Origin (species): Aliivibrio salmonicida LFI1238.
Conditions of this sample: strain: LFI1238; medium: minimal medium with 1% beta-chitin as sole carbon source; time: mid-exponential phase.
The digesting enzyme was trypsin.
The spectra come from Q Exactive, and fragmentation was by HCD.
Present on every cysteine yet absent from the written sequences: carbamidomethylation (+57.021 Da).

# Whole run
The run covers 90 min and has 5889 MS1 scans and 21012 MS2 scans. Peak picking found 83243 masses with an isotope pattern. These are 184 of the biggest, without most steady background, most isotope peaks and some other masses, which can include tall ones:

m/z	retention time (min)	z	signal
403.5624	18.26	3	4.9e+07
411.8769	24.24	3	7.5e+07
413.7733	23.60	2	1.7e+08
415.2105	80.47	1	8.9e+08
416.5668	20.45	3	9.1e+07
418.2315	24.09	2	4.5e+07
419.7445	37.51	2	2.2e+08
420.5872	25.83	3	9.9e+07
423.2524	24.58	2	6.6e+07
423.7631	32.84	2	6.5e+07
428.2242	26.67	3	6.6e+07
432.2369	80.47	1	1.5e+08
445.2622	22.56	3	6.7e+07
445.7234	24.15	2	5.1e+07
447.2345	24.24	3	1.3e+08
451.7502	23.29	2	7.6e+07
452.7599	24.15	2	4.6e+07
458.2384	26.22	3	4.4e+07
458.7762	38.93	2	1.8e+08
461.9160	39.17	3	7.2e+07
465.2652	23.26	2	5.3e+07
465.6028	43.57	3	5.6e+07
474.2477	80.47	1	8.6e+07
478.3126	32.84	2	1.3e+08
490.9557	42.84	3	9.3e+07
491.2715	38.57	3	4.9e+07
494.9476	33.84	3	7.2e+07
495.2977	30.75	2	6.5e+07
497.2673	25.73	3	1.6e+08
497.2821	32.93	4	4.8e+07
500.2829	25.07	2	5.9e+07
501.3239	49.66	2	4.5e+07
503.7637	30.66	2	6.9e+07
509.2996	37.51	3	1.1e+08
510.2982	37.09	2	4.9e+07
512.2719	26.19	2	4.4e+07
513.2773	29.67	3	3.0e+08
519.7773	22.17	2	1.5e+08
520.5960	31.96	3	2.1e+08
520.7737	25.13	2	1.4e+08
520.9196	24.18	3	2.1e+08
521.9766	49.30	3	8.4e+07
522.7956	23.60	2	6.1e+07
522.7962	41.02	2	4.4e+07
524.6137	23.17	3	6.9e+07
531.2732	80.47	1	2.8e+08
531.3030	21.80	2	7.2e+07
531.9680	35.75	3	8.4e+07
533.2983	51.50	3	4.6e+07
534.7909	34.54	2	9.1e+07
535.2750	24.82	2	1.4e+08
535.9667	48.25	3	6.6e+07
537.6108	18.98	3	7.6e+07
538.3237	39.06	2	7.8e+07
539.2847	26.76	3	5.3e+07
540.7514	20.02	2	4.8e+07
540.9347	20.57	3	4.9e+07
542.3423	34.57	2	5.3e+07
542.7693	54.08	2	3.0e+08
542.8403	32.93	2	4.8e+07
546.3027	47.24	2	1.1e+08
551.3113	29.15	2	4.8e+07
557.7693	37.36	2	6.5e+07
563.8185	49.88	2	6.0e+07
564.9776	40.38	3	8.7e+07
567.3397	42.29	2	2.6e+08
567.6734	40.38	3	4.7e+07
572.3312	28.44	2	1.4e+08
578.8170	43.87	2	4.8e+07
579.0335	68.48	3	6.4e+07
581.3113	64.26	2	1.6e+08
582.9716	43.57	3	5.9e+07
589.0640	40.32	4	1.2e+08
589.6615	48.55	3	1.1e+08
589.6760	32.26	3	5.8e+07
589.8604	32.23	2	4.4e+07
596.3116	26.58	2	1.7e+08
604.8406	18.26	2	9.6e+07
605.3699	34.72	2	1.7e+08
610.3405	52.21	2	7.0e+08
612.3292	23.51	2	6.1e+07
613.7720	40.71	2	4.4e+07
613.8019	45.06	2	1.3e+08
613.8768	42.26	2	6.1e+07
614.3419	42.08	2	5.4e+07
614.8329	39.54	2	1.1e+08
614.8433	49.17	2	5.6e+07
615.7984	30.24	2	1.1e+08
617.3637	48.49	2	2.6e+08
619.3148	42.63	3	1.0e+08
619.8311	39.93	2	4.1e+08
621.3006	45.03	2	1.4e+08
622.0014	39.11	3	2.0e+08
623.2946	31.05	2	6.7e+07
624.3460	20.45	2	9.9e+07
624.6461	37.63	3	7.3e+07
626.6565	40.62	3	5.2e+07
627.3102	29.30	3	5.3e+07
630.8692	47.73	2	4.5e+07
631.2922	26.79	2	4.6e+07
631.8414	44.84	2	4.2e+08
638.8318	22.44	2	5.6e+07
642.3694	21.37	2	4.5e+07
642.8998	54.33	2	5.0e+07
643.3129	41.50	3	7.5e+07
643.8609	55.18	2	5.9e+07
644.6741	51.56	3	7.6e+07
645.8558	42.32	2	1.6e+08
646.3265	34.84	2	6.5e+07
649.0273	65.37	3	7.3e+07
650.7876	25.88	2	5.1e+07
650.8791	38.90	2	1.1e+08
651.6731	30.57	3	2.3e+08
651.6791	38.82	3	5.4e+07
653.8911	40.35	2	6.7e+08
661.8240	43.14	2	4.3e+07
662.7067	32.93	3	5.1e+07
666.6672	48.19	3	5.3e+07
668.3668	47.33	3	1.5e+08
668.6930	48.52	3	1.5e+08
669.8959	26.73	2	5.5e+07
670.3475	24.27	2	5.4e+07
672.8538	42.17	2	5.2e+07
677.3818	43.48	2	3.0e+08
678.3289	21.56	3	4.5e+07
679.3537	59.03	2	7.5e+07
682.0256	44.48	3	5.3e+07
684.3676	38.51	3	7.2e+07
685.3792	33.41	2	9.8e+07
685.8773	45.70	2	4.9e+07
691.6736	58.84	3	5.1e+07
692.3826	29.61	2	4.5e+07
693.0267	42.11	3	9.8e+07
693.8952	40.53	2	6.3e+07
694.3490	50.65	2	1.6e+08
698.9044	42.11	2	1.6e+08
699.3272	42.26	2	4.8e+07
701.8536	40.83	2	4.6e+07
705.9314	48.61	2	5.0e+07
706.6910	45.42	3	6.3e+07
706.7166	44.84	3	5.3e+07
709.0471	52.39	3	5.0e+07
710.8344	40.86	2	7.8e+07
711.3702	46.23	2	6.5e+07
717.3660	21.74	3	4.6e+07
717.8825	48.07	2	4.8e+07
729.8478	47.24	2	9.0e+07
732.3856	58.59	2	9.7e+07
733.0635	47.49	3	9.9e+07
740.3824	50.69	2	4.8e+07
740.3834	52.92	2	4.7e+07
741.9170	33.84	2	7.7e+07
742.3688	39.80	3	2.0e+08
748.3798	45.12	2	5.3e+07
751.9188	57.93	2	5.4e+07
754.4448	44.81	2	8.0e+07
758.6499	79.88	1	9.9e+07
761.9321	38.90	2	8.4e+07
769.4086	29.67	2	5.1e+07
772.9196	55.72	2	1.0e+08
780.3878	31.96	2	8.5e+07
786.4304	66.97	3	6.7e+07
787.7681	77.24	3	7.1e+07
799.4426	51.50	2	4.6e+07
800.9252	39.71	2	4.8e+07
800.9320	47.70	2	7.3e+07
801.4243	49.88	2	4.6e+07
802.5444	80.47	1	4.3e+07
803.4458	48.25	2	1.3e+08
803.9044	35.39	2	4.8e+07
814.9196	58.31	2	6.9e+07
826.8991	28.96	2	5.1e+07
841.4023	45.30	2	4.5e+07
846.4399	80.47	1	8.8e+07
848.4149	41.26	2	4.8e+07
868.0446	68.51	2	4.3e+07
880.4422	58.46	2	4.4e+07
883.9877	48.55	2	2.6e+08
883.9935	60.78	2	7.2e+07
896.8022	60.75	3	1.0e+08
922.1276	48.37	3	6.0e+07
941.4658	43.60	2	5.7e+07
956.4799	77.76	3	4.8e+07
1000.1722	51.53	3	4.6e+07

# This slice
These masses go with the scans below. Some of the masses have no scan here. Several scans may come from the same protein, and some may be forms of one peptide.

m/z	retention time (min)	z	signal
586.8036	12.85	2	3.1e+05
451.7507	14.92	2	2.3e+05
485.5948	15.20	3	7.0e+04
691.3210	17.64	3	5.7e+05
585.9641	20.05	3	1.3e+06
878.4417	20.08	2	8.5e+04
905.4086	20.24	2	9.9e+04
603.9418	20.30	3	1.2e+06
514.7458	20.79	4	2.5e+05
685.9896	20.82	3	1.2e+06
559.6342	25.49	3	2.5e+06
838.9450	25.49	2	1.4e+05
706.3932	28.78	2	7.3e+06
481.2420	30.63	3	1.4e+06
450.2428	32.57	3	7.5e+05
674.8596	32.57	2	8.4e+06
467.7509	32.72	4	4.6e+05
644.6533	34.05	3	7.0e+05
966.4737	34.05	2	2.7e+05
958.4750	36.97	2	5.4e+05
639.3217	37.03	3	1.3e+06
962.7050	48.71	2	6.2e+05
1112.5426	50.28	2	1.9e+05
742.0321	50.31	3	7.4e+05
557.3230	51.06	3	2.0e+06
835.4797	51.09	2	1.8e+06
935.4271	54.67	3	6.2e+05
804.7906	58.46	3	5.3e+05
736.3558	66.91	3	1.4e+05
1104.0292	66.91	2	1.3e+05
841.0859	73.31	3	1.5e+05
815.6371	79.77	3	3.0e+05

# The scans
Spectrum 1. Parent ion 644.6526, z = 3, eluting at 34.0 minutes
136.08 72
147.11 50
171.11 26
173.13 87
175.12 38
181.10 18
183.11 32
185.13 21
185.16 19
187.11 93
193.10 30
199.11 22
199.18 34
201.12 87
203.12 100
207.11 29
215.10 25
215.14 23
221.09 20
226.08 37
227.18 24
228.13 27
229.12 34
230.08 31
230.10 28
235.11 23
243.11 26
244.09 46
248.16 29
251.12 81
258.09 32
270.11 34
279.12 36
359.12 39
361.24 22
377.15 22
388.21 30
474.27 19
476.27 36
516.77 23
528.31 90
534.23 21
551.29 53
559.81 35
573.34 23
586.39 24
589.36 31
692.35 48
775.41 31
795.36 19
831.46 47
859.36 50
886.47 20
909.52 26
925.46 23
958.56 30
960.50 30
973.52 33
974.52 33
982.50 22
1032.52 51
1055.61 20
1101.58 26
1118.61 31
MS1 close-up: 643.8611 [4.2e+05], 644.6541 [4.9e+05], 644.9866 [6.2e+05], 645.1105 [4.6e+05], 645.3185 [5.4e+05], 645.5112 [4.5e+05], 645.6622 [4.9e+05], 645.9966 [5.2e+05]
Top candidate: M(+15.99)PQSGQVDLENQLDLTK
Confidence in the match: 0.90
From: Carbonic anhydrase (cah, B6EIU7)
Fragment assignments: 147.11 (y1), 181.10 (b2-CH4SO), 248.16 (y2), 361.24 (y3), 476.27 (y4), 589.36 (y5), 795.36 (b8-CH4SO), 831.46 (y7), 859.36 (b8), 960.50 (y8)

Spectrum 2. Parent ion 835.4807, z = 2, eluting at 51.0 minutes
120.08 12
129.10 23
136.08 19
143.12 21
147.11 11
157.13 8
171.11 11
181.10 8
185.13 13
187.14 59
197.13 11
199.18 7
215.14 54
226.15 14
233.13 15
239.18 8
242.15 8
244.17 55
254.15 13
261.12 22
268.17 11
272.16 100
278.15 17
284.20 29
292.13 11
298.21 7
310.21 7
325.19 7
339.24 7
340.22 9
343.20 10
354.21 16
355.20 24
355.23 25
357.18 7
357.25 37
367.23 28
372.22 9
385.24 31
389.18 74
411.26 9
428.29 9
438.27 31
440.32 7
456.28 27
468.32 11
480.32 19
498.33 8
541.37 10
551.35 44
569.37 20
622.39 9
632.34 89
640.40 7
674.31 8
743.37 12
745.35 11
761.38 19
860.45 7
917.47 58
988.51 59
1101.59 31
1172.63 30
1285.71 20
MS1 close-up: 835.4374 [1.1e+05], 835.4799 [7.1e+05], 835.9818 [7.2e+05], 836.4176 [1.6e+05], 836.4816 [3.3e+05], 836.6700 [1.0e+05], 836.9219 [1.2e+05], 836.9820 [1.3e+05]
Top candidate: TLGILAIAGVEPYQPK
Confidence in the match: 0.99
From: RNA polymerase-binding transcription factor DksA (dksA, B6ELD7)
Fragment assignments: 129.10 (y1-H2O), 136.08 (immonium Y), 143.12 (int. LG-CO), 147.11 (y1), 157.13 (int. LA-CO), 171.11 (int. LG), 185.13 (int. LA), 187.14 (a2), 197.13 (b2-H2O), 215.14 (b2), 226.15 (y2-H2O), 233.13 (int. PY-CO), 242.15 (int. IAG), 244.17 (y2), 254.15 (b3-H2O), 261.12 (int. PY), 272.16 (b3), 284.20 (int. LGI), 292.13 (int. YQ), 298.21 (int. ILA), 354.21 (y3-H2O), 355.20 (y3-NH3), 355.23 (int. GILA), 357.18 (int. AGVE), 357.25 (a4), 367.23 (b4-H2O), 372.22 (y3), 385.24 (b4), 389.18 (int. PYQ), 480.32 (b5-H2O), 498.33 (b5), 541.37 (a6), 551.35 (b6-H2O), 569.37 (b6), 632.34 (y5), 743.37 (y6-H2O), 761.38 (y6), 860.45 (y7), 917.47 (y8), 988.51 (y9), 1101.59 (y10), 1172.63 (y11), 1285.71 (y12)

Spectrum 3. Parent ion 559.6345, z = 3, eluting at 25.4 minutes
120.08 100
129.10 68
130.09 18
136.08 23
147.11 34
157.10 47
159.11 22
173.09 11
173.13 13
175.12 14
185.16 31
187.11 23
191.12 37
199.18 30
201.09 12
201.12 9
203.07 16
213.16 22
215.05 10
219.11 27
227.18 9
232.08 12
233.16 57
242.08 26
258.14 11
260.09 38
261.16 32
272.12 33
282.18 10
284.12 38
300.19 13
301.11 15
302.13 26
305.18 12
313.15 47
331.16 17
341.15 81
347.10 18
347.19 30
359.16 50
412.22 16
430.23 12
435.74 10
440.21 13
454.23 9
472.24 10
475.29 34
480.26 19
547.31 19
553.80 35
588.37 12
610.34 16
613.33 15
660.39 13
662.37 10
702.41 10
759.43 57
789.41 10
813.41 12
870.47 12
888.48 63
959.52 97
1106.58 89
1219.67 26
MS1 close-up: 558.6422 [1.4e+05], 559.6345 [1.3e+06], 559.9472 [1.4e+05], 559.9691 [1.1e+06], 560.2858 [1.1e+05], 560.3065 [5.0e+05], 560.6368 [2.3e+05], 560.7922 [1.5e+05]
Top candidate: VGDSVIFAEGNIKAEK
Confidence in the match: 0.99
From: Co-chaperonin GroES (groES, B6ENX1)
Fragment assignments: 120.08 (immonium F), 129.10 (a2), 130.09 (y1-NH3), 147.11 (y1), 157.10 (b2), 159.11 (int. SV-CO), 173.09 (int. AE-CO), 185.16 (int. VI-CO), 187.11 (int. SV), 191.12 (int. FA-CO), 201.09 (int. AE), 203.07 (int. DS), 213.16 (int. VI), 219.11 (int. FA), 233.16 (int. IF-CO), 242.08 (int. GDS-H2O), 258.14 (y2-H2O), 260.09 (int. GDS), 261.16 (int. IF), 272.12 (b3), 282.18 (int. SVI-H2O), 284.12 (int. DSV-H2O), 300.19 (int. SVI), 301.11 (int. EGN), 302.13 (int. DSV), 331.16 (a4), 341.15 (b4-H2O), 347.19 (y3), 359.16 (b4), 435.74 (y8-H2O++), 440.21 (b5-H2O), 475.29 (y4), 480.26 (y9++), 553.80 (y10++), 588.37 (y5), 610.34 (y11++), 702.41 (y6), 759.43 (y7), 789.41 (b8), 870.47 (y8-H2O), 888.48 (y8), 959.52 (y9), 1106.58 (y10), 1219.67 (y11)

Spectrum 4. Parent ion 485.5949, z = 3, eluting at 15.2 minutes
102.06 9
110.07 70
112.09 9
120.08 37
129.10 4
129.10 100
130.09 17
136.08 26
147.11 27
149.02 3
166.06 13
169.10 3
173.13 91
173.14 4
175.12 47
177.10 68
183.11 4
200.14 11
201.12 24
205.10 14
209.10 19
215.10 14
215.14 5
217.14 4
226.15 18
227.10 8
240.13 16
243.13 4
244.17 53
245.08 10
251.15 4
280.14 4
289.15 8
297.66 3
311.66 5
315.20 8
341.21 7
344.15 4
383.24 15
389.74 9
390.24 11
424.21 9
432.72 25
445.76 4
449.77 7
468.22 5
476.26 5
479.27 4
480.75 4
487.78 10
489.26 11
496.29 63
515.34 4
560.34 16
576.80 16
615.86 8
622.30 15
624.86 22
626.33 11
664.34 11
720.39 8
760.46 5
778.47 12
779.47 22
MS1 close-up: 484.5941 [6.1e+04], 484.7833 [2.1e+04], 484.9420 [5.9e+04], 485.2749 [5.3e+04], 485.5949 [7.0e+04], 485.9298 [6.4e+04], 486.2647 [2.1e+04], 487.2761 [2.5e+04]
Top candidate: KGANNHLEIYAPK
Confidence in the match: 0.99
From: DNA-damage-inducible protein I (DinI) (VSAL_I1396, B6EKQ8)
Fragment assignments: 102.06 (immonium E), 110.07 (immonium H), 120.08 (b3-H2O++), 129.10 (y1-H2O), 130.09 (y1-NH3), 136.08 (immonium Y), 147.11 (y1), 169.10 (b2-NH3), 177.10 (b4-H2O++), 226.15 (y2-H2O), 240.13 (b3-NH3), 244.17 (y2), 311.66 (b6++), 315.20 (y3), 424.21 (b8-NH3++), 432.72 (b8++), 468.22 (b5-NH3), 480.75 (b9-NH3++), 489.26 (b9++), 622.30 (b6), 626.33 (y11-H2O++), 720.39 (y6)

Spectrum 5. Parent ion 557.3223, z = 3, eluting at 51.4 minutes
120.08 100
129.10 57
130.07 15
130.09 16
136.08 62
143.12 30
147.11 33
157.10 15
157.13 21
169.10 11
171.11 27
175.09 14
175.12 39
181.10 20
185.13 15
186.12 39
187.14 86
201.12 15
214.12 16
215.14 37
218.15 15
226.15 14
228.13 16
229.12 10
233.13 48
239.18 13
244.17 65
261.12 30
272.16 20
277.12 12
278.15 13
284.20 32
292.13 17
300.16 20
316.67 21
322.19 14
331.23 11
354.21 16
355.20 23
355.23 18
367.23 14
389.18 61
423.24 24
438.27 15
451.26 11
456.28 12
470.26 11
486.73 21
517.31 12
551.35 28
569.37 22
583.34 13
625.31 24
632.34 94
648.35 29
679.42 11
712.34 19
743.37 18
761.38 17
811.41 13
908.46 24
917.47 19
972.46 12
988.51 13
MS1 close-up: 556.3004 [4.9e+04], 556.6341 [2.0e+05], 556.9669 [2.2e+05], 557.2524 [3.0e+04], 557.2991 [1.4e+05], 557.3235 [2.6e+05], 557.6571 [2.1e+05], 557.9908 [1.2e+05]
Same neutral mass as scan 2, in a different charge state and at about the same time. Shared peaks include scan 2's b3, b6, y1, y2, y5, y6, y8 and y9.
Top candidate: TLGILAIAGVEPYQPK
Confidence in the match: 0.95
From: RNA polymerase-binding transcription factor DksA (dksA, B6ELD7)
Fragment assignments: 129.10 (y1-H2O), 130.09 (y1-NH3), 136.08 (immonium Y), 147.11 (y1), 187.14 (a2), 215.14 (b2), 226.15 (y2-H2O), 228.13 (int. AGV), 244.17 (y2), 272.16 (b3), 316.67 (y5++), 354.21 (y3-H2O), 355.20 (y3-NH3), 355.23 (int. GILA), 367.23 (b4-H2O), 389.18 (int. PYQ), 551.35 (b6-H2O), 569.37 (b6), 632.34 (y5), 743.37 (y6-H2O), 761.38 (y6), 917.47 (y8), 988.51 (y9)
Probably mixed in: IGLELGLPYNM(+15.99)LYR (3+), giving 171.11 (b2), 175.12 (y1), 284.20 (b3), 451.26 (y3), 583.34 (b6), 712.34 (y5), 972.46 (y7)

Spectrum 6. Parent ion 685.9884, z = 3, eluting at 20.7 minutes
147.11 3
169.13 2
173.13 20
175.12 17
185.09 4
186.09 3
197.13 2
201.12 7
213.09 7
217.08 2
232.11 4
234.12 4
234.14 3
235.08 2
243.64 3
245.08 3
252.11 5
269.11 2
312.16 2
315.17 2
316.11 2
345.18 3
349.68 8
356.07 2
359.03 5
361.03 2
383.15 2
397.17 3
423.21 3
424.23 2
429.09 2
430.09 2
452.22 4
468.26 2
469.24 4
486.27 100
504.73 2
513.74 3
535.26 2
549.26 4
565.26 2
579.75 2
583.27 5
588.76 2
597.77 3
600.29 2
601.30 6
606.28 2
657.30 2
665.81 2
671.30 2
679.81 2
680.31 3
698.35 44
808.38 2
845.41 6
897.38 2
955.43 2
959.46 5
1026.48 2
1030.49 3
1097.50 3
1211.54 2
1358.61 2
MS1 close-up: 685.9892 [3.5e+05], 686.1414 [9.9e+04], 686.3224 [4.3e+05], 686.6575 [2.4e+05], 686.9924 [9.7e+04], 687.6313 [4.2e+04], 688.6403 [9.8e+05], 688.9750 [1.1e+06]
Top candidate: TVNHMKDEAANFPDPVDR
Confidence in the match: 0.99
From: RNA polymerase-binding transcription factor DksA (dksA, B6ELD7)
Fragment assignments: 169.13 (int. PV-CO), 173.13 (a2), 175.12 (y1), 185.09 (int. PD-CO), 186.09 (int. AN), 197.13 (int. PV), 201.12 (b2), 213.09 (int. PD), 217.08 (int. DE-CO), 243.64 (y4++), 245.08 (int. DE), 252.11 (int. NH), 269.11 (int. HM), 312.16 (int. DPV), 315.17 (b3), 316.11 (int. DEA), 349.68 (y6++), 383.15 (int. NHM), 423.21 (y7++), 424.23 (a4), 452.22 (b4), 468.26 (y4-H2O), 469.24 (y4-NH3), 486.27 (y4), 504.73 (b9-H2O++), 513.74 (b9++), 549.26 (b10++), 565.26 (b5-H2O), 583.27 (b5), 597.77 (b11-NH3++), 601.30 (y5), 606.28 (b11++), 671.30 (b12-NH3++), 679.81 (b12++), 680.31 (prec-NH3+++), 698.35 (y6), 808.38 (b7-H2O), 845.41 (y7), 955.43 (b8), 959.46 (y8), 1030.49 (y9), 1097.50 (b10), 1211.54 (b11), 1358.61 (b12)

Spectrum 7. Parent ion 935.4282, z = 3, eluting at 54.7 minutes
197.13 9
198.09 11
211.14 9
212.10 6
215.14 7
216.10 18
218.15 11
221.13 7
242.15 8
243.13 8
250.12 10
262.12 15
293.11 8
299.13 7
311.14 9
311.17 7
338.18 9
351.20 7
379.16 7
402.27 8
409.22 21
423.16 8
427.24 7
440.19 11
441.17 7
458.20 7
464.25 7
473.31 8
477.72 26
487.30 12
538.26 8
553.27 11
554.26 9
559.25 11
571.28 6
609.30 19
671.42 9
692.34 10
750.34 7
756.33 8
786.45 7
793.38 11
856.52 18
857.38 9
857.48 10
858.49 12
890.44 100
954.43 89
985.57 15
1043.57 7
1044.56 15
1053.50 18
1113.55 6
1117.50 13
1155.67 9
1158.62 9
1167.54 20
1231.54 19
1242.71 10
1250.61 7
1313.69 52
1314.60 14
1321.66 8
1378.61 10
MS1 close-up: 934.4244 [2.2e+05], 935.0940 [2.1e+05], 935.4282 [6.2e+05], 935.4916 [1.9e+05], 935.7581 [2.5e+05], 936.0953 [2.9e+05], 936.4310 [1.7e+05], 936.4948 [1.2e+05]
Top candidate: unassigned
Part of the spectrum fits: GVCDDYNWADAIAQLR (2+), giving 487.30 (y4), 671.42 (y6), 786.45 (y7), 857.48 (y8), 1043.57 (y9)

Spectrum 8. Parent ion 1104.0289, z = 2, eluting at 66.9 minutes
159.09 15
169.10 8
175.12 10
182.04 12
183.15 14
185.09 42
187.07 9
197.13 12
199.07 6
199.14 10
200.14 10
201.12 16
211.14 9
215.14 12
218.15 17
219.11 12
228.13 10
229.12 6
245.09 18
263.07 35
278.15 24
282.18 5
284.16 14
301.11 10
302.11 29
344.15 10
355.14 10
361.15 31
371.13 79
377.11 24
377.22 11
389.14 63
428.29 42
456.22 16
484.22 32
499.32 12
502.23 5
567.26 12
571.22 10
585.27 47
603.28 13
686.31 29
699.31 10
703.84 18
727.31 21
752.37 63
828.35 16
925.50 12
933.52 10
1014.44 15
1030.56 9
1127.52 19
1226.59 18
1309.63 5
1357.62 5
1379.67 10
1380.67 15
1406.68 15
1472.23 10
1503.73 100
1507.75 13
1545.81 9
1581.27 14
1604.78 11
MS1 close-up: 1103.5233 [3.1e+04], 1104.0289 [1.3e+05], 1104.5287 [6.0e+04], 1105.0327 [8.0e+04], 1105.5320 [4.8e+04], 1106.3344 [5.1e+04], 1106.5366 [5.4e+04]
Top candidate: FN(-17.03)GSLTTPPCSEGVTWLVMK
Confidence in the match: 0.75
Could also be: another sequence or form - 0.25
From: Carbonic anhydrase (cah, B6EIU7), if the peptide is right
Fragment assignments: 159.09 (immonium W), 187.07 (int. EG), 197.13 (int. LT-H2O), 201.12 (int. SL), 215.14 (int. LT), 245.09 (b2), 278.15 (y2), 302.11 (b3), 355.14 (int. PPC), 361.15 (a4), 371.13 (b4-H2O), 377.11 (int. CSE), 377.22 (y3), 389.14 (b4), 484.22 (b5-H2O), 502.23 (b5), 571.22 (int. PPCSE), 585.27 (b6-H2O), 603.28 (b6), 686.31 (b7-H2O), 703.84 (y12++), 752.37 (y13++), 933.52 (y8), 1309.63 (y11), 1406.68 (y12), 1503.73 (y13), 1604.78 (y14)

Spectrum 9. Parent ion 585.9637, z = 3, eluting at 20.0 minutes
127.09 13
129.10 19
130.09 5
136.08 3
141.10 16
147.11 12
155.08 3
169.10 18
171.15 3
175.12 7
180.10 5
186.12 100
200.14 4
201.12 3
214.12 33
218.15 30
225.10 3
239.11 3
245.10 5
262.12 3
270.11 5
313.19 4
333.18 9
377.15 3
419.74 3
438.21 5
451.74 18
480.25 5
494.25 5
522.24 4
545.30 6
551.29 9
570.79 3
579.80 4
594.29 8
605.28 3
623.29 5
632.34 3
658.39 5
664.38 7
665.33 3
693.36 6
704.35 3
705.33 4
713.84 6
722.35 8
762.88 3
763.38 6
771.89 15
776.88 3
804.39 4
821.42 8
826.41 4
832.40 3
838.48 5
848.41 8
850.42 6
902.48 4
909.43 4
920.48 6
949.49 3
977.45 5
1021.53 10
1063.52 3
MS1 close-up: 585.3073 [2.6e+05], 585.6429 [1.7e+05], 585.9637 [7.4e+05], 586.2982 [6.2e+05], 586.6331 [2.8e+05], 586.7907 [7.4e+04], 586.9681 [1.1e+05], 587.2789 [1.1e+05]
Top candidate: NVVNNGHTVQVNFDAK
Confidence in the match: 0.99
From: Carbonic anhydrase (cah, B6EIU7)
Fragment assignments: 129.10 (y1-H2O), 130.09 (y1-NH3), 147.11 (y1), 186.12 (a2), 200.14 (y2-H2O), 201.12 (y2-NH3), 214.12 (b2), 218.15 (y2), 239.11 (int. HT), 262.12 (int. NF), 313.19 (b3), 333.18 (y3), 377.15 (int. NFD), 451.74 (y8-H2O++), 480.25 (y4), 570.79 (y10-H2O++), 579.80 (y10++), 594.29 (y5), 665.33 (y12++), 693.36 (y6), 713.84 (y13-NH3++), 722.35 (y13++), 762.88 (y14-H2O++), 763.38 (y14-NH3++), 771.89 (y14++), 804.39 (y7-NH3), 821.42 (y7), 902.48 (y8-H2O), 920.48 (y8), 1021.53 (y9), 1063.52 (b10)

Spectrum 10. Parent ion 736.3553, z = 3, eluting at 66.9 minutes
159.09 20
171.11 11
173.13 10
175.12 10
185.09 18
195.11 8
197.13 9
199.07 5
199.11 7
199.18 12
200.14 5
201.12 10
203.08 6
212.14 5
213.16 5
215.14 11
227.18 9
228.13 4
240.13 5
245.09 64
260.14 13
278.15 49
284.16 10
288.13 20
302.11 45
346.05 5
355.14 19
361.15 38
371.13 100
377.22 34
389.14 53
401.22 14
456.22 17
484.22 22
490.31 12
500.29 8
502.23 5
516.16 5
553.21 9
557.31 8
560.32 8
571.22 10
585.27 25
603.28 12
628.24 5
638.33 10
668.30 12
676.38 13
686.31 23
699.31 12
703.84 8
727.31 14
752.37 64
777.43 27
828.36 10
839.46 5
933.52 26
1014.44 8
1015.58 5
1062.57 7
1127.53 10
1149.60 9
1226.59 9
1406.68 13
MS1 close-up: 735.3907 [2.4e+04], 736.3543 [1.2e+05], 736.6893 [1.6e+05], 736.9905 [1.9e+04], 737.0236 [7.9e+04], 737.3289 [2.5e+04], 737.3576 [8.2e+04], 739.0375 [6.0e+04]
Top candidate: FN(-17.03)GSLTTPPCSEGVTWLVMK
Confidence in the match: 0.75
Could also be: another sequence or form - 0.25
From: Carbonic anhydrase (cah, B6EIU7), if the peptide is right
Fragment assignments: 159.09 (immonium W), 171.11 (int. TP-CO), 173.13 (int. SL-CO), 195.11 (int. PP), 197.13 (int. LT-H2O), 199.11 (int. TP), 201.12 (int. SL), 213.16 (int. LV), 215.14 (int. LT), 245.09 (b2), 260.14 (y2-H2O), 278.15 (y2), 288.13 (int. TW), 302.11 (b3), 355.14 (int. PPC), 361.15 (a4), 371.13 (b4-H2O), 377.22 (y3), 389.14 (b4), 401.22 (int. TWL), 484.22 (b5-H2O), 490.31 (y4), 500.29 (int. VTWL), 502.23 (b5), 571.22 (int. PPCSE), 585.27 (b6-H2O), 603.28 (b6), 628.24 (int. PPCSEG), 676.38 (y5), 686.31 (b7-H2O), 703.84 (y12++), 752.37 (y13++), 777.43 (y6), 933.52 (y8), 1062.57 (y9), 1149.60 (y10), 1406.68 (y12)

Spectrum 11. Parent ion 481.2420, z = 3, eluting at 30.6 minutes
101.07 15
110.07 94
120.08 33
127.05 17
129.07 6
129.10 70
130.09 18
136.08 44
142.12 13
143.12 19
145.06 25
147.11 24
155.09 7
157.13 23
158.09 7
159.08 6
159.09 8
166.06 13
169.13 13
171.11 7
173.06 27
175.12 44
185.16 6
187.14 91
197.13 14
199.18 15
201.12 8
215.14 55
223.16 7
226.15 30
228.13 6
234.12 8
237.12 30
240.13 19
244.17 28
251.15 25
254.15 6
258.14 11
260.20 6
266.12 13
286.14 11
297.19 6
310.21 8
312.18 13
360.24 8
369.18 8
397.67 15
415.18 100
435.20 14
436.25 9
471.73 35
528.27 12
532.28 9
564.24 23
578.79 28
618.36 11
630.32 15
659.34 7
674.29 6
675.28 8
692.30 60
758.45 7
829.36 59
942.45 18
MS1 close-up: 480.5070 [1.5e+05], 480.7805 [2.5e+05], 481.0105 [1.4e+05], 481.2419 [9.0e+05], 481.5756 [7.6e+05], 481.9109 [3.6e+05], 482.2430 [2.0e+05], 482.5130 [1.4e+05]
Top candidate: DGLTLIHQEMER
Confidence in the match: 0.99
From: DNA-damage-inducible protein I (DinI) (VSAL_I1396, B6EKQ8)
Fragment assignments: 101.07 (immonium Q), 110.07 (immonium H), 143.12 (int. GL-CO), 145.06 (a2), 158.09 (y1-NH3), 171.11 (int. GL), 173.06 (b2), 175.12 (y1), 187.14 (int. LT-CO), 197.13 (int. LT-H2O), 215.14 (int. LT), 223.16 (int. IH-CO), 251.15 (int. IH), 258.14 (a3), 266.12 (int. HQ), 286.14 (b3), 369.18 (b4-H2O), 415.18 (y6++), 435.20 (y3), 471.73 (y7++), 528.27 (y8++), 564.24 (y4), 578.79 (y9++), 674.29 (y5-H2O), 675.28 (y5-NH3), 692.30 (y5), 829.36 (y6), 942.45 (y7)

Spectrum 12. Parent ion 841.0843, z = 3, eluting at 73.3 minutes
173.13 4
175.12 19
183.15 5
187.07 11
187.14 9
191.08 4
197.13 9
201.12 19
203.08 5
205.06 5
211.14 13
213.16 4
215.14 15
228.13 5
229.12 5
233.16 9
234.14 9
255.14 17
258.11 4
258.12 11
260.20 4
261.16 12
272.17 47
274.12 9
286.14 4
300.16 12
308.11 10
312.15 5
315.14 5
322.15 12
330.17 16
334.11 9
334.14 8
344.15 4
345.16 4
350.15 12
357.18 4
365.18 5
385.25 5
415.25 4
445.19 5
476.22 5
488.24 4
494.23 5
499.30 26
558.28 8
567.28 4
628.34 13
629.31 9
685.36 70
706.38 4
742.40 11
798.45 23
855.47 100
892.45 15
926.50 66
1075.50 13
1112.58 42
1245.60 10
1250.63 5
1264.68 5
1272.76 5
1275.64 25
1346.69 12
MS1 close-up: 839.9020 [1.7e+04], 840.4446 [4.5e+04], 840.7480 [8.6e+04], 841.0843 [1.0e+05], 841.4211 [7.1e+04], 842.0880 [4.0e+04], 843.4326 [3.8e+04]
Top candidate: unknown

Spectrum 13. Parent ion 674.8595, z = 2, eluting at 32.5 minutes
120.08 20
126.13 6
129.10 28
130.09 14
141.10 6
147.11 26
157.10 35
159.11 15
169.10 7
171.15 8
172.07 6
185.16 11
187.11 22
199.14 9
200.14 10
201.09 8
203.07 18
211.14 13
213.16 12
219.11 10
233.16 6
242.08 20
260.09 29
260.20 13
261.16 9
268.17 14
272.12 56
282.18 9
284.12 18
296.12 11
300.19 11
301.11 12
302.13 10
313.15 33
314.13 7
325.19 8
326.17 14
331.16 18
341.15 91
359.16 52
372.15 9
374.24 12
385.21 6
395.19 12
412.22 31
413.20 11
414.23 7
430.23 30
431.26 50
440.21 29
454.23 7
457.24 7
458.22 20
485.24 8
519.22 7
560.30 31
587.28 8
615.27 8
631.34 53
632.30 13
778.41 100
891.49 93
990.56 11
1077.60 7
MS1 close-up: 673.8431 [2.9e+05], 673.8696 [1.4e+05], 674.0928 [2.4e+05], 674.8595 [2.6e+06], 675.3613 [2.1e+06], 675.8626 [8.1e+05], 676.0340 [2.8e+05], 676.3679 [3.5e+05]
Compared with scan 3, this peptide measures about 328.18 Da lighter. Shared peaks include scan 3's b2, b3, b4 and y1. Shifted by that mass: that scan's y5 to 260.20 (y2 here), y6 to 374.24 (y3 here), y7 to 431.26 (y4 here), y8 to 560.30 (y5 here), y9 to 631.34 (y6 here).
Top candidate: VGDSVIFAEGNIK
Confidence in the match: 0.99
From: Co-chaperonin GroES (groES, B6ENX1)
Fragment assignments: 120.08 (immonium F), 129.10 (a2), 130.09 (y1-NH3), 147.11 (y1), 157.10 (b2), 159.11 (int. SV-CO), 169.10 (int. SV-H2O), 172.07 (int. GN), 185.16 (int. VI-CO), 187.11 (int. SV), 201.09 (int. AE), 203.07 (int. DS), 213.16 (int. VI), 219.11 (int. FA), 233.16 (int. IF-CO), 242.08 (int. GDS-H2O), 260.09 (int. GDS), 260.20 (y2), 261.16 (int. IF), 272.12 (b3), 282.18 (int. SVI-H2O), 284.12 (int. DSV-H2O), 300.19 (int. SVI), 301.11 (int. EGN), 302.13 (int. DSV), 331.16 (a4), 341.15 (b4-H2O), 359.16 (b4), 372.15 (int. AEGN), 374.24 (y3), 414.23 (y4-NH3), 430.23 (a5), 431.26 (y4), 440.21 (b5-H2O), 458.22 (b5), 560.30 (y5), 631.34 (y6), 778.41 (y7), 891.49 (y8), 990.56 (y9), 1077.60 (y10)

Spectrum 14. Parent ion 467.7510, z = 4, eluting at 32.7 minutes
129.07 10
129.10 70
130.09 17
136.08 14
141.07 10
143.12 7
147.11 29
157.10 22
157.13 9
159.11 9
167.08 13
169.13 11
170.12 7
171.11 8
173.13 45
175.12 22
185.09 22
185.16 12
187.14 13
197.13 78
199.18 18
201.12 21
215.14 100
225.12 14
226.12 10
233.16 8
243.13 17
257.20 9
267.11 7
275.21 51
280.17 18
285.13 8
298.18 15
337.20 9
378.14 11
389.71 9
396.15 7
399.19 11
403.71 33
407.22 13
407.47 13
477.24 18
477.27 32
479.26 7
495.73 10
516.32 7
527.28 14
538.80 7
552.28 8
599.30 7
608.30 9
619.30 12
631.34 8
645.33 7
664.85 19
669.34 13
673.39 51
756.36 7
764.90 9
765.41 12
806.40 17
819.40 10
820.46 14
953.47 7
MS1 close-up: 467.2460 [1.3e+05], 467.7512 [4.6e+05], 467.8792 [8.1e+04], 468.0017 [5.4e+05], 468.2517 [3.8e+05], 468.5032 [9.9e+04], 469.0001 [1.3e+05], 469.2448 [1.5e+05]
Top candidate: ELPSLIEEHFPVSDKK
Confidence in the match: 0.99
From: S-formylglutathione hydrolase (yeiG, B6EH03)
Fragment assignments: 129.10 (y1-H2O), 130.09 (y1-NH3), 147.11 (y1), 215.14 (a2), 225.12 (b2-H2O), 243.13 (b2), 257.20 (y2-H2O), 275.21 (y2), 280.17 (int. LPS-H2O), 298.18 (int. LPS), 337.20 (y6++), 378.14 (int. EEH-H2O), 396.15 (int. EEH), 399.19 (int. PVSD), 407.22 (y14++++), 407.47 (y14++++ isotope), 477.27 (y4), 479.26 (y8++), 527.28 (int. PVSDK), 599.30 (y10-H2O++), 608.30 (y10++), 664.85 (y11++), 669.34 (int. PSLIEE), 673.39 (y6), 764.90 (y13++), 765.41 (y13++ isotope)

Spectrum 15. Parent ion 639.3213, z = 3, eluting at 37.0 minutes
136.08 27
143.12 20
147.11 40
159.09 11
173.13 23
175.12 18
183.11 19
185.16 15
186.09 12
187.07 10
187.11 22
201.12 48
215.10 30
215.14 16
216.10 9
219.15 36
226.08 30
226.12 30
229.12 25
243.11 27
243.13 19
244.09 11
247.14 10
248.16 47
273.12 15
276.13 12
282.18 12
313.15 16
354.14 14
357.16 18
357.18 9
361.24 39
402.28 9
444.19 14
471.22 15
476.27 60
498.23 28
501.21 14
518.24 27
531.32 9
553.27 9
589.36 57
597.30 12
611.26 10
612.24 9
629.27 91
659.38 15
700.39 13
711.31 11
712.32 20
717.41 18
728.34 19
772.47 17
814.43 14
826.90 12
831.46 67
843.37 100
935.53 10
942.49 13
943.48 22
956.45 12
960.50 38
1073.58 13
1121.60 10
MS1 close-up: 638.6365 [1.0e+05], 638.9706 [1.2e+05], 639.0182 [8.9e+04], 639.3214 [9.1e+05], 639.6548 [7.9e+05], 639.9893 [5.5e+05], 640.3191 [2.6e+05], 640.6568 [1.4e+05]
Relative to scan 1, this peptide measures about 15.99 Da lighter. Shared peaks include that scan's y1, y2, y3, y4, y5, y7 and y8. Moved by the same mass: that scan's b8 to 843.37.
Top candidate: MPQSGQVDLENQLDLTK
Confidence in the match: 0.98
From: Carbonic anhydrase (cah, B6EIU7)
Fragment assignments: 147.11 (y1), 186.09 (int. GQ), 187.11 (int. VD-CO), 201.12 (int. DL-CO), 215.10 (int. VD), 215.14 (int. LT), 216.10 (int. QS), 226.08 (int. EN-H2O), 226.12 (int. PQ), 229.12 (int. DL), 243.11 (int. NQ), 243.13 (int. LE), 244.09 (int. EN), 248.16 (y2), 273.12 (int. QSG), 313.15 (int. PQS), 357.16 (b3), 357.18 (int. LEN), 361.24 (y3), 444.19 (b4), 471.22 (int. NQLD), 476.27 (y4), 498.23 (int. PQSGQ), 501.21 (b5), 589.36 (y5), 597.30 (int. PQSGQV), 611.26 (b6-H2O), 612.24 (b6-NH3), 629.27 (b6), 700.39 (y6-NH3), 711.31 (b7-NH3), 717.41 (y6), 728.34 (b7), 814.43 (y7-NH3), 831.46 (y7), 843.37 (b8), 942.49 (y8-H2O), 943.48 (y8-NH3), 956.45 (b9), 960.50 (y8), 1073.58 (y9)

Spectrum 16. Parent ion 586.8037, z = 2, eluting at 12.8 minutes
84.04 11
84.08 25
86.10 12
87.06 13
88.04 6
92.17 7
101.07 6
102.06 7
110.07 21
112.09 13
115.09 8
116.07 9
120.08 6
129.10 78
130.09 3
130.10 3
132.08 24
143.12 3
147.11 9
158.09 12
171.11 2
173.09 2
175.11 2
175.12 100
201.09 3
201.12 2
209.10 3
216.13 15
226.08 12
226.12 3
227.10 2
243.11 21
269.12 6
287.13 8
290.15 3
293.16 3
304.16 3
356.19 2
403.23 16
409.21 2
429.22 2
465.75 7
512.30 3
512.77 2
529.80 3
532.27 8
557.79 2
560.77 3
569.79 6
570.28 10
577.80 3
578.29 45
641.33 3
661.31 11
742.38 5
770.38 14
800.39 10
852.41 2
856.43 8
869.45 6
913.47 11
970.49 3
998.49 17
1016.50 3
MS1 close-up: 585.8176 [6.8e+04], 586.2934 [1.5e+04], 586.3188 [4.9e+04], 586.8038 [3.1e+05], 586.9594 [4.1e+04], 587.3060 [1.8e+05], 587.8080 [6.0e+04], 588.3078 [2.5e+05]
Top candidate: NQLREEVER
Confidence in the match: 0.99
From: RNA polymerase-binding transcription factor DksA (dksA, B6ELD7)
Fragment assignments: 84.04 (immonium E-H2O), 86.10 (immonium L/I), 87.06 (a1), 101.07 (immonium Q), 102.06 (immonium E), 112.09 (immonium R-NH3), 158.09 (y1-NH3), 175.12 (y1), 226.08 (b2-NH3), 243.11 (b2), 287.13 (y2-NH3), 304.16 (y2), 356.19 (b3), 403.23 (y3), 409.21 (y6++), 465.75 (y7++), 512.30 (b4), 532.27 (y4), 577.80 (prec-H2O++), 578.29 (prec-NH3++), 641.33 (b5), 661.31 (y5), 742.38 (a6), 770.38 (b6), 800.39 (y6-NH3), 852.41 (b7-NH3), 869.45 (b7), 913.47 (y7-NH3), 970.49 (a8), 998.49 (b8)

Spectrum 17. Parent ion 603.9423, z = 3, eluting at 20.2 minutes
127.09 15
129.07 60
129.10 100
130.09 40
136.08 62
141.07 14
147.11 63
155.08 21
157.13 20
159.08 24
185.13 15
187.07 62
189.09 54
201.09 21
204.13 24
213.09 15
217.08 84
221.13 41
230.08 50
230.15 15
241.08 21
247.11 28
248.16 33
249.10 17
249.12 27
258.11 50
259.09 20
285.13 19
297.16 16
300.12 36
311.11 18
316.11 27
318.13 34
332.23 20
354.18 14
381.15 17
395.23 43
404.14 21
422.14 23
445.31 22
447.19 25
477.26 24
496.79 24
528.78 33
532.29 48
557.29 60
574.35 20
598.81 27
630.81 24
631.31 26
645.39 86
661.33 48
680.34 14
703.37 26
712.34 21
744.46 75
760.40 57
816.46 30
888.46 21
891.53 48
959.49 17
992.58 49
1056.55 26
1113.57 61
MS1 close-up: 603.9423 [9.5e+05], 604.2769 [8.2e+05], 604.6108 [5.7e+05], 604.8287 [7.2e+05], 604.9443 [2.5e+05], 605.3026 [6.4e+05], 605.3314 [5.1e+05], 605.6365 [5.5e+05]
Top candidate: AGEEYM(+15.99)GPAQVEHFTK
Confidence in the match: 0.99
From: RNA polymerase-binding transcription factor DksA (dksA, B6ELD7)
Fragment assignments: 129.07 (b2), 129.10 (y1-H2O), 130.09 (y1-NH3), 136.08 (immonium Y), 147.11 (y1), 230.15 (y2-H2O), 248.16 (y2), 258.11 (b3), 297.16 (int. PAQ), 316.11 (int. GEE), 354.18 (int. GPAQ), 395.23 (y3), 528.78 (y9++), 532.29 (y4), 557.29 (y10++), 598.81 (y11-CH4SO++), 630.81 (y11++), 631.31 (y11++ isotope), 661.33 (y5), 680.34 (y12-CH4SO++), 712.34 (y12++), 760.40 (y6), 888.46 (y7), 959.49 (y8), 1056.55 (y9), 1113.57 (y10)
Probably mixed in: SETFVAELKGK (2+), giving 204.13 (y2), 217.08 (b2), 318.13 (b3), 332.23 (y3), 445.31 (y4), 574.35 (y5), 645.39 (y6), 744.46 (y7), 891.53 (y8), 992.58 (y9)

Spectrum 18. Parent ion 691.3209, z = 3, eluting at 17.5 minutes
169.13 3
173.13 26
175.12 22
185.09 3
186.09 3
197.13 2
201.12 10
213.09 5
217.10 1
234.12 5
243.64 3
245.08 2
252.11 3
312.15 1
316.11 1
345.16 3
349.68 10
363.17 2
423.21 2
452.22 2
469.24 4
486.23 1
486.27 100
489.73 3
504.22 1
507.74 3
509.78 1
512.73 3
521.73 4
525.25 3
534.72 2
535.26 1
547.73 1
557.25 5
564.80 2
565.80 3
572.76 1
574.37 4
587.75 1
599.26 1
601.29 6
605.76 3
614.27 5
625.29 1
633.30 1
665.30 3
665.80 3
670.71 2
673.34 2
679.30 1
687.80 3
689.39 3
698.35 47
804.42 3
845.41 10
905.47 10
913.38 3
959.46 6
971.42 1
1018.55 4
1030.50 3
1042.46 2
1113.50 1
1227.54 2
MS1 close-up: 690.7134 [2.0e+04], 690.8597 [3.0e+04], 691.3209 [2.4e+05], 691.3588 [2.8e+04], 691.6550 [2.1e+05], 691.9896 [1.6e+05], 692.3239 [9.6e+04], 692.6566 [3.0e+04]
Compared with scan 6, the neutral mass is about 16.00 Da heavier. Shared peaks include that scan's y4++, y5, y6, y6++, y7, y7++, y8 and y9. Shifted by that mass, divided by the ion's charge: scan 6's b5 to 599.26, b8 to 971.42, b9++ to 521.73, b10 to 1113.50, b10++ to 557.25.
Top candidate: TVNHM(+15.99)KDEAANFPDPVDR
Confidence in the match: 0.99
From: RNA polymerase-binding transcription factor DksA (dksA, B6ELD7)
Fragment assignments: 169.13 (int. PV-CO), 173.13 (a2), 175.12 (y1), 185.09 (int. PD-CO), 186.09 (int. AN), 197.13 (int. PV), 201.12 (b2), 213.09 (int. PD), 243.64 (y4++), 245.08 (int. DE), 252.11 (int. NH), 312.15 (int. DPV), 316.11 (int. DEA), 349.68 (y6++), 423.21 (y7++), 452.22 (b4), 469.24 (y4-NH3), 486.27 (y4), 512.73 (b9-H2O++), 521.73 (b9++), 557.25 (b10++), 599.26 (b5), 601.29 (y5), 605.76 (b11-NH3++), 614.27 (b11++), 679.30 (b12-NH3++), 687.80 (b12++), 698.35 (y6), 845.41 (y7), 959.46 (y8), 971.42 (b8), 1030.50 (y9), 1042.46 (b9), 1113.50 (b10), 1227.54 (b11)

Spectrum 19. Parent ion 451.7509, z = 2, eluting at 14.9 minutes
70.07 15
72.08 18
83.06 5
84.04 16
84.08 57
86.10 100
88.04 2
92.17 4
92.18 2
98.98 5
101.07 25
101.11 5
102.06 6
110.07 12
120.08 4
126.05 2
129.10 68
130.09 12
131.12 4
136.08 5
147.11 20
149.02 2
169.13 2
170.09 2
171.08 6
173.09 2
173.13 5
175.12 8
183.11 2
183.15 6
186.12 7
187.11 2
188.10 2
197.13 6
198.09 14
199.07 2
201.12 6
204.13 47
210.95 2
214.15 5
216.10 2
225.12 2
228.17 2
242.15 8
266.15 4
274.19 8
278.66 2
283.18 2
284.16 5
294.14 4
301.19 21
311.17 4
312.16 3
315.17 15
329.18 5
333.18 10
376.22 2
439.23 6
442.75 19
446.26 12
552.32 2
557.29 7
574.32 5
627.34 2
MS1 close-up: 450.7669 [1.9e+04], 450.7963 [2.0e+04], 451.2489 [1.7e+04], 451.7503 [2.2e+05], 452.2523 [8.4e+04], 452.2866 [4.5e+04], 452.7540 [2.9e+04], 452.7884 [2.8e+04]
Top candidate: QSIQIEGK
Confidence in the match: 0.99
From: Carbonic anhydrase (cah, B6EIU7)
Fragment assignments: 84.04 (immonium E-H2O), 84.08 (immonium K-NH3), 86.10 (immonium L/I), 101.07 (a1), 101.11 (immonium K), 102.06 (immonium E), 129.10 (y1-H2O), 130.09 (y1-NH3), 147.11 (y1), 173.13 (int. SI-CO), 183.11 (int. SI-H2O), 186.12 (y2-H2O), 187.11 (y2-NH3), 188.10 (a2), 198.09 (b2-H2O), 199.07 (b2-NH3), 201.12 (int. SI), 204.13 (y2), 214.15 (int. IQ-CO), 216.10 (b2), 242.15 (int. IQ), 278.66 (y5-H2O++), 301.19 (a3), 311.17 (b3-H2O), 312.16 (b3-NH3), 315.17 (y3-H2O), 329.18 (b3), 333.18 (y3), 439.23 (b4-H2O), 442.75 (prec-H2O++), 446.26 (y4), 552.32 (b5-H2O), 557.29 (y5-NH3), 574.32 (y5)

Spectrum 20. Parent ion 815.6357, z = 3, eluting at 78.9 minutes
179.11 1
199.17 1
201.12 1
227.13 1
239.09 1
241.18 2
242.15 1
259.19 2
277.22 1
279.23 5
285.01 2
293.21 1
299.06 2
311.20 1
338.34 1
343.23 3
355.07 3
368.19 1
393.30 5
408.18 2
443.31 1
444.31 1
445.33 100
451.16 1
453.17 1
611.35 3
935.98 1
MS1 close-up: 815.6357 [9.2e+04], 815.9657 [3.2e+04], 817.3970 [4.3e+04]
Top candidate: not identified

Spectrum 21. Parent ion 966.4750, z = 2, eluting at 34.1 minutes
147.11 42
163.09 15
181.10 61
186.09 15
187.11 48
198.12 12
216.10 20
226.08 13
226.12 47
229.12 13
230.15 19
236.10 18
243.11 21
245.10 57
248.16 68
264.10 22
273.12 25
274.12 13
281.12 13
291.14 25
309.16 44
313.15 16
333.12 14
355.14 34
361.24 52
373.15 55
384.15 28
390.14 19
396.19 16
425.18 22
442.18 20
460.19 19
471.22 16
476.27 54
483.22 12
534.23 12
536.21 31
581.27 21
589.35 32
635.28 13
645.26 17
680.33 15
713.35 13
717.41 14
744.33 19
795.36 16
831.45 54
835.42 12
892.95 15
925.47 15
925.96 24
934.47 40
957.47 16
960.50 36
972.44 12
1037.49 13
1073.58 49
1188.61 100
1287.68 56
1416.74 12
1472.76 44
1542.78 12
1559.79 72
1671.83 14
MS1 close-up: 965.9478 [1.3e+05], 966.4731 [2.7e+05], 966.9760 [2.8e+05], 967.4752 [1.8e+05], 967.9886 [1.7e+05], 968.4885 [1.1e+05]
Same neutral mass as scan 1, in a different charge state and at about the same time. The peaks in common include scan 1's y1, y2, y3, y4, y5, y7 and y8.
Top candidate: M(+15.99)PQSGQVDLENQLDLTK
Confidence in the match: 0.99
From: Carbonic anhydrase (cah, B6EIU7)
Fragment assignments: 147.11 (y1), 181.10 (b2-CH4SO), 186.09 (int. GQ), 198.12 (int. PQ-CO), 216.10 (int. QS), 226.12 (int. PQ), 229.12 (int. DL), 230.15 (y2-H2O), 243.11 (int. NQ), 245.10 (b2), 248.16 (y2), 273.12 (int. QSG), 309.16 (b3-CH4SO), 313.15 (int. PQS), 355.14 (b3-H2O), 361.24 (y3), 373.15 (b3), 396.19 (b4-CH4SO), 442.18 (b4-H2O), 460.19 (b4), 471.22 (int. NQLD), 476.27 (y4), 581.27 (b6-CH4SO), 589.35 (y5), 645.26 (b6), 680.33 (b7-CH4SO), 717.41 (y6), 744.33 (b7), 795.36 (b8-CH4SO), 831.45 (y7), 835.42 (y15-H2O++), 892.95 (y16++), 934.47 (prec-CH4SO++), 957.47 (prec-H2O++), 960.50 (y8), 972.44 (b9), 1037.49 (b10-CH4SO), 1073.58 (y9), 1188.61 (y10), 1287.68 (y11), 1472.76 (y13), 1559.79 (y14)

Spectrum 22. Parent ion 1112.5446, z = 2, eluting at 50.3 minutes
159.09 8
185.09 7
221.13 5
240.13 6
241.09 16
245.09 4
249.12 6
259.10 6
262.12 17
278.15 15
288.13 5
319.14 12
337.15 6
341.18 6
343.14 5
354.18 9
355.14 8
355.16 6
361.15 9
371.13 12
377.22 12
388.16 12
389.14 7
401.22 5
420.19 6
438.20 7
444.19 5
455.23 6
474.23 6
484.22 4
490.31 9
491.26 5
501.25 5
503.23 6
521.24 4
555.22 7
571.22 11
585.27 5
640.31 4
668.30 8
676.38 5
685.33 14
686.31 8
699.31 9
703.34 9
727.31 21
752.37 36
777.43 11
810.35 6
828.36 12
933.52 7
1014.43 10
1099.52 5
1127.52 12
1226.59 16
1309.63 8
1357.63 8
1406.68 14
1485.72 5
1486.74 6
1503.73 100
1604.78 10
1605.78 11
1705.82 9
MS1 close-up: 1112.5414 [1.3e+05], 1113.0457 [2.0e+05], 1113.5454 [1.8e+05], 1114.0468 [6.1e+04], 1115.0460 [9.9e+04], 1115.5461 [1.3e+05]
Top candidate: FNGSLTTPPCSEGVTWLVMK
Confidence in the match: 0.99
From: Carbonic anhydrase (cah, B6EIU7)
Fragment assignments: 159.09 (immonium W), 241.09 (int. NGS-H2O), 245.09 (b2-NH3), 259.10 (int. NGS), 262.12 (b2), 278.15 (y2), 288.13 (int. TW), 319.14 (b3), 355.14 (int. PPC), 377.22 (y3), 388.16 (b4-H2O), 389.14 (b4-NH3), 401.22 (int. TWL), 490.31 (y4), 501.25 (b5-H2O), 571.22 (int. PPCSE), 676.38 (y5), 703.34 (b7-H2O), 752.37 (y13++), 777.43 (y6), 933.52 (y8), 1309.63 (y11), 1406.68 (y12), 1485.72 (y13-H2O), 1486.74 (y13-H2O isotope), 1503.73 (y13), 1604.78 (y14), 1605.78 (y14 isotope), 1705.82 (y15)

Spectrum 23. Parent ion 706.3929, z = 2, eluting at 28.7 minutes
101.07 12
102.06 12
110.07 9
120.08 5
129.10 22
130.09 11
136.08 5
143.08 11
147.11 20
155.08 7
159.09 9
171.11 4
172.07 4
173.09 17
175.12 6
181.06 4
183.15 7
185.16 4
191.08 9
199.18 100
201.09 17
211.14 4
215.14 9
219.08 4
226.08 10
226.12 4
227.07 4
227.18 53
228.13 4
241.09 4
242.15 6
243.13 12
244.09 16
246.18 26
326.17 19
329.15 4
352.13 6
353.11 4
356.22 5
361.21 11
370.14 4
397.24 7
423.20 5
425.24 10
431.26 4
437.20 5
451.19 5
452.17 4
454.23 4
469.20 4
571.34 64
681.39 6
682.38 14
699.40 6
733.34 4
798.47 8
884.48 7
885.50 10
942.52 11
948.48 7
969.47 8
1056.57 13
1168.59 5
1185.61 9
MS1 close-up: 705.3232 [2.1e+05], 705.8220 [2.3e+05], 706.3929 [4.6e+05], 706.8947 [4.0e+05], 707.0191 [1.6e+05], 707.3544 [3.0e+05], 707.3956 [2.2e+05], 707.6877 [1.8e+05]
Top candidate: ILENGSVQPLDVK
Confidence in the match: 0.99
From: Co-chaperonin GroES (groES, B6ENX1)
Fragment assignments: 101.07 (immonium Q), 102.06 (immonium E), 129.10 (y1-H2O), 130.09 (y1-NH3), 147.11 (y1), 172.07 (int. NG), 183.15 (int. PL-CO), 199.18 (a2), 211.14 (int. PL), 215.14 (int. LE-CO), 226.08 (int. EN-H2O), 226.12 (int. QP), 227.18 (b2), 228.13 (int. VQ), 243.13 (int. LE), 244.09 (int. EN), 246.18 (y2), 326.17 (int. PLD), 356.22 (b3), 361.21 (y3), 425.24 (int. PLDV), 454.23 (int. QPLD), 571.34 (y5), 681.39 (y6-H2O), 682.38 (y6-NH3), 699.40 (y6), 798.47 (y7), 885.50 (y8), 942.52 (y9), 1056.57 (y10), 1168.59 (y11-NH3), 1185.61 (y11)

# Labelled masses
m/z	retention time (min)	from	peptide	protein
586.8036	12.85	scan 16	NQLREEVER	dksA
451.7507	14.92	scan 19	QSIQIEGK	cah
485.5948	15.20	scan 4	KGANNHLEIYAPK	DNA-damage-inducible protein I (DinI) (B6EKQ8)
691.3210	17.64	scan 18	TVNHM(+15.99)KDEAANFPDPVDR	dksA
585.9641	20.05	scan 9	NVVNNGHTVQVNFDAK	cah
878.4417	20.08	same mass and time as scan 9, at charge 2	NVVNNGHTVQVNFDAK	cah
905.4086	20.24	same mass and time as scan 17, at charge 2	AGEEYM(+15.99)GPAQVEHFTK	dksA
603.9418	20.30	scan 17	AGEEYM(+15.99)GPAQVEHFTK	dksA
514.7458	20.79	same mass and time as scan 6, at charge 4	TVNHMKDEAANFPDPVDR	dksA
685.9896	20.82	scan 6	TVNHMKDEAANFPDPVDR	dksA
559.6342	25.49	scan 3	VGDSVIFAEGNIKAEK	groES
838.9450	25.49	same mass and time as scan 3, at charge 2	VGDSVIFAEGNIKAEK	groES
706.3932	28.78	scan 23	ILENGSVQPLDVK	groES
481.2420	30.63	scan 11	DGLTLIHQEMER	DNA-damage-inducible protein I (DinI) (B6EKQ8)
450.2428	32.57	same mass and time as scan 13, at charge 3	VGDSVIFAEGNIK	groES
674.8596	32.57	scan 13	VGDSVIFAEGNIK	groES
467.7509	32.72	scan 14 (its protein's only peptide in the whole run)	ELPSLIEEHFPVSDKK	yeiG (rests on one peptide)
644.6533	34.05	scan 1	M(+15.99)PQSGQVDLENQLDLTK	cah
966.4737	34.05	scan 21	M(+15.99)PQSGQVDLENQLDLTK	cah
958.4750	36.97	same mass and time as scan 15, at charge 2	MPQSGQVDLENQLDLTK	cah
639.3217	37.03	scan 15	MPQSGQVDLENQLDLTK	cah
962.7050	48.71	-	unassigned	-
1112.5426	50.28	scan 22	FNGSLTTPPCSEGVTWLVMK	cah
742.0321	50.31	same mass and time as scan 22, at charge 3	FNGSLTTPPCSEGVTWLVMK	cah
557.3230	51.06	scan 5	TLGILAIAGVEPYQPK	dksA
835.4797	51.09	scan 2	TLGILAIAGVEPYQPK	dksA
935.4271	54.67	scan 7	unassigned	-
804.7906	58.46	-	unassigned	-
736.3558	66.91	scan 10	FN(-17.03)GSLTTPPCSEGVTWLVMK (uncertain)	cah, if the peptide is right
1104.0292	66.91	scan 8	FN(-17.03)GSLTTPPCSEGVTWLVMK (uncertain)	cah, if the peptide is right
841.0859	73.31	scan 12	unassigned	-
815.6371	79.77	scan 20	unassigned	-

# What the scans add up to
- Scans 1, 9, 15, 19, 21 and 22: 4 peptides of Carbonic anhydrase (cah, B6EIU7). These scans cover residues 72-95, 155-171 and 182-201 of its 235 residues. Scans 8 and 10 may belong here too.
- Scans 2, 5, 6, 16, 17 and 18: 4 peptides of RNA polymerase-binding transcription factor DksA (dksA, B6ELD7). These scans cover residues 16-47 and 54-80 of its 156 residues.
- Scans 3, 13 and 23: 3 peptides of Co-chaperonin GroES (groES, B6ENX1). These scans cover residues 48-76 of its 95 residues.
- Scans 4 and 11: 2 peptides of DNA-damage-inducible protein I (DinI) (VSAL_I1396, B6EKQ8). These scans cover residues 15-26 and 41-53 of its 76 residues.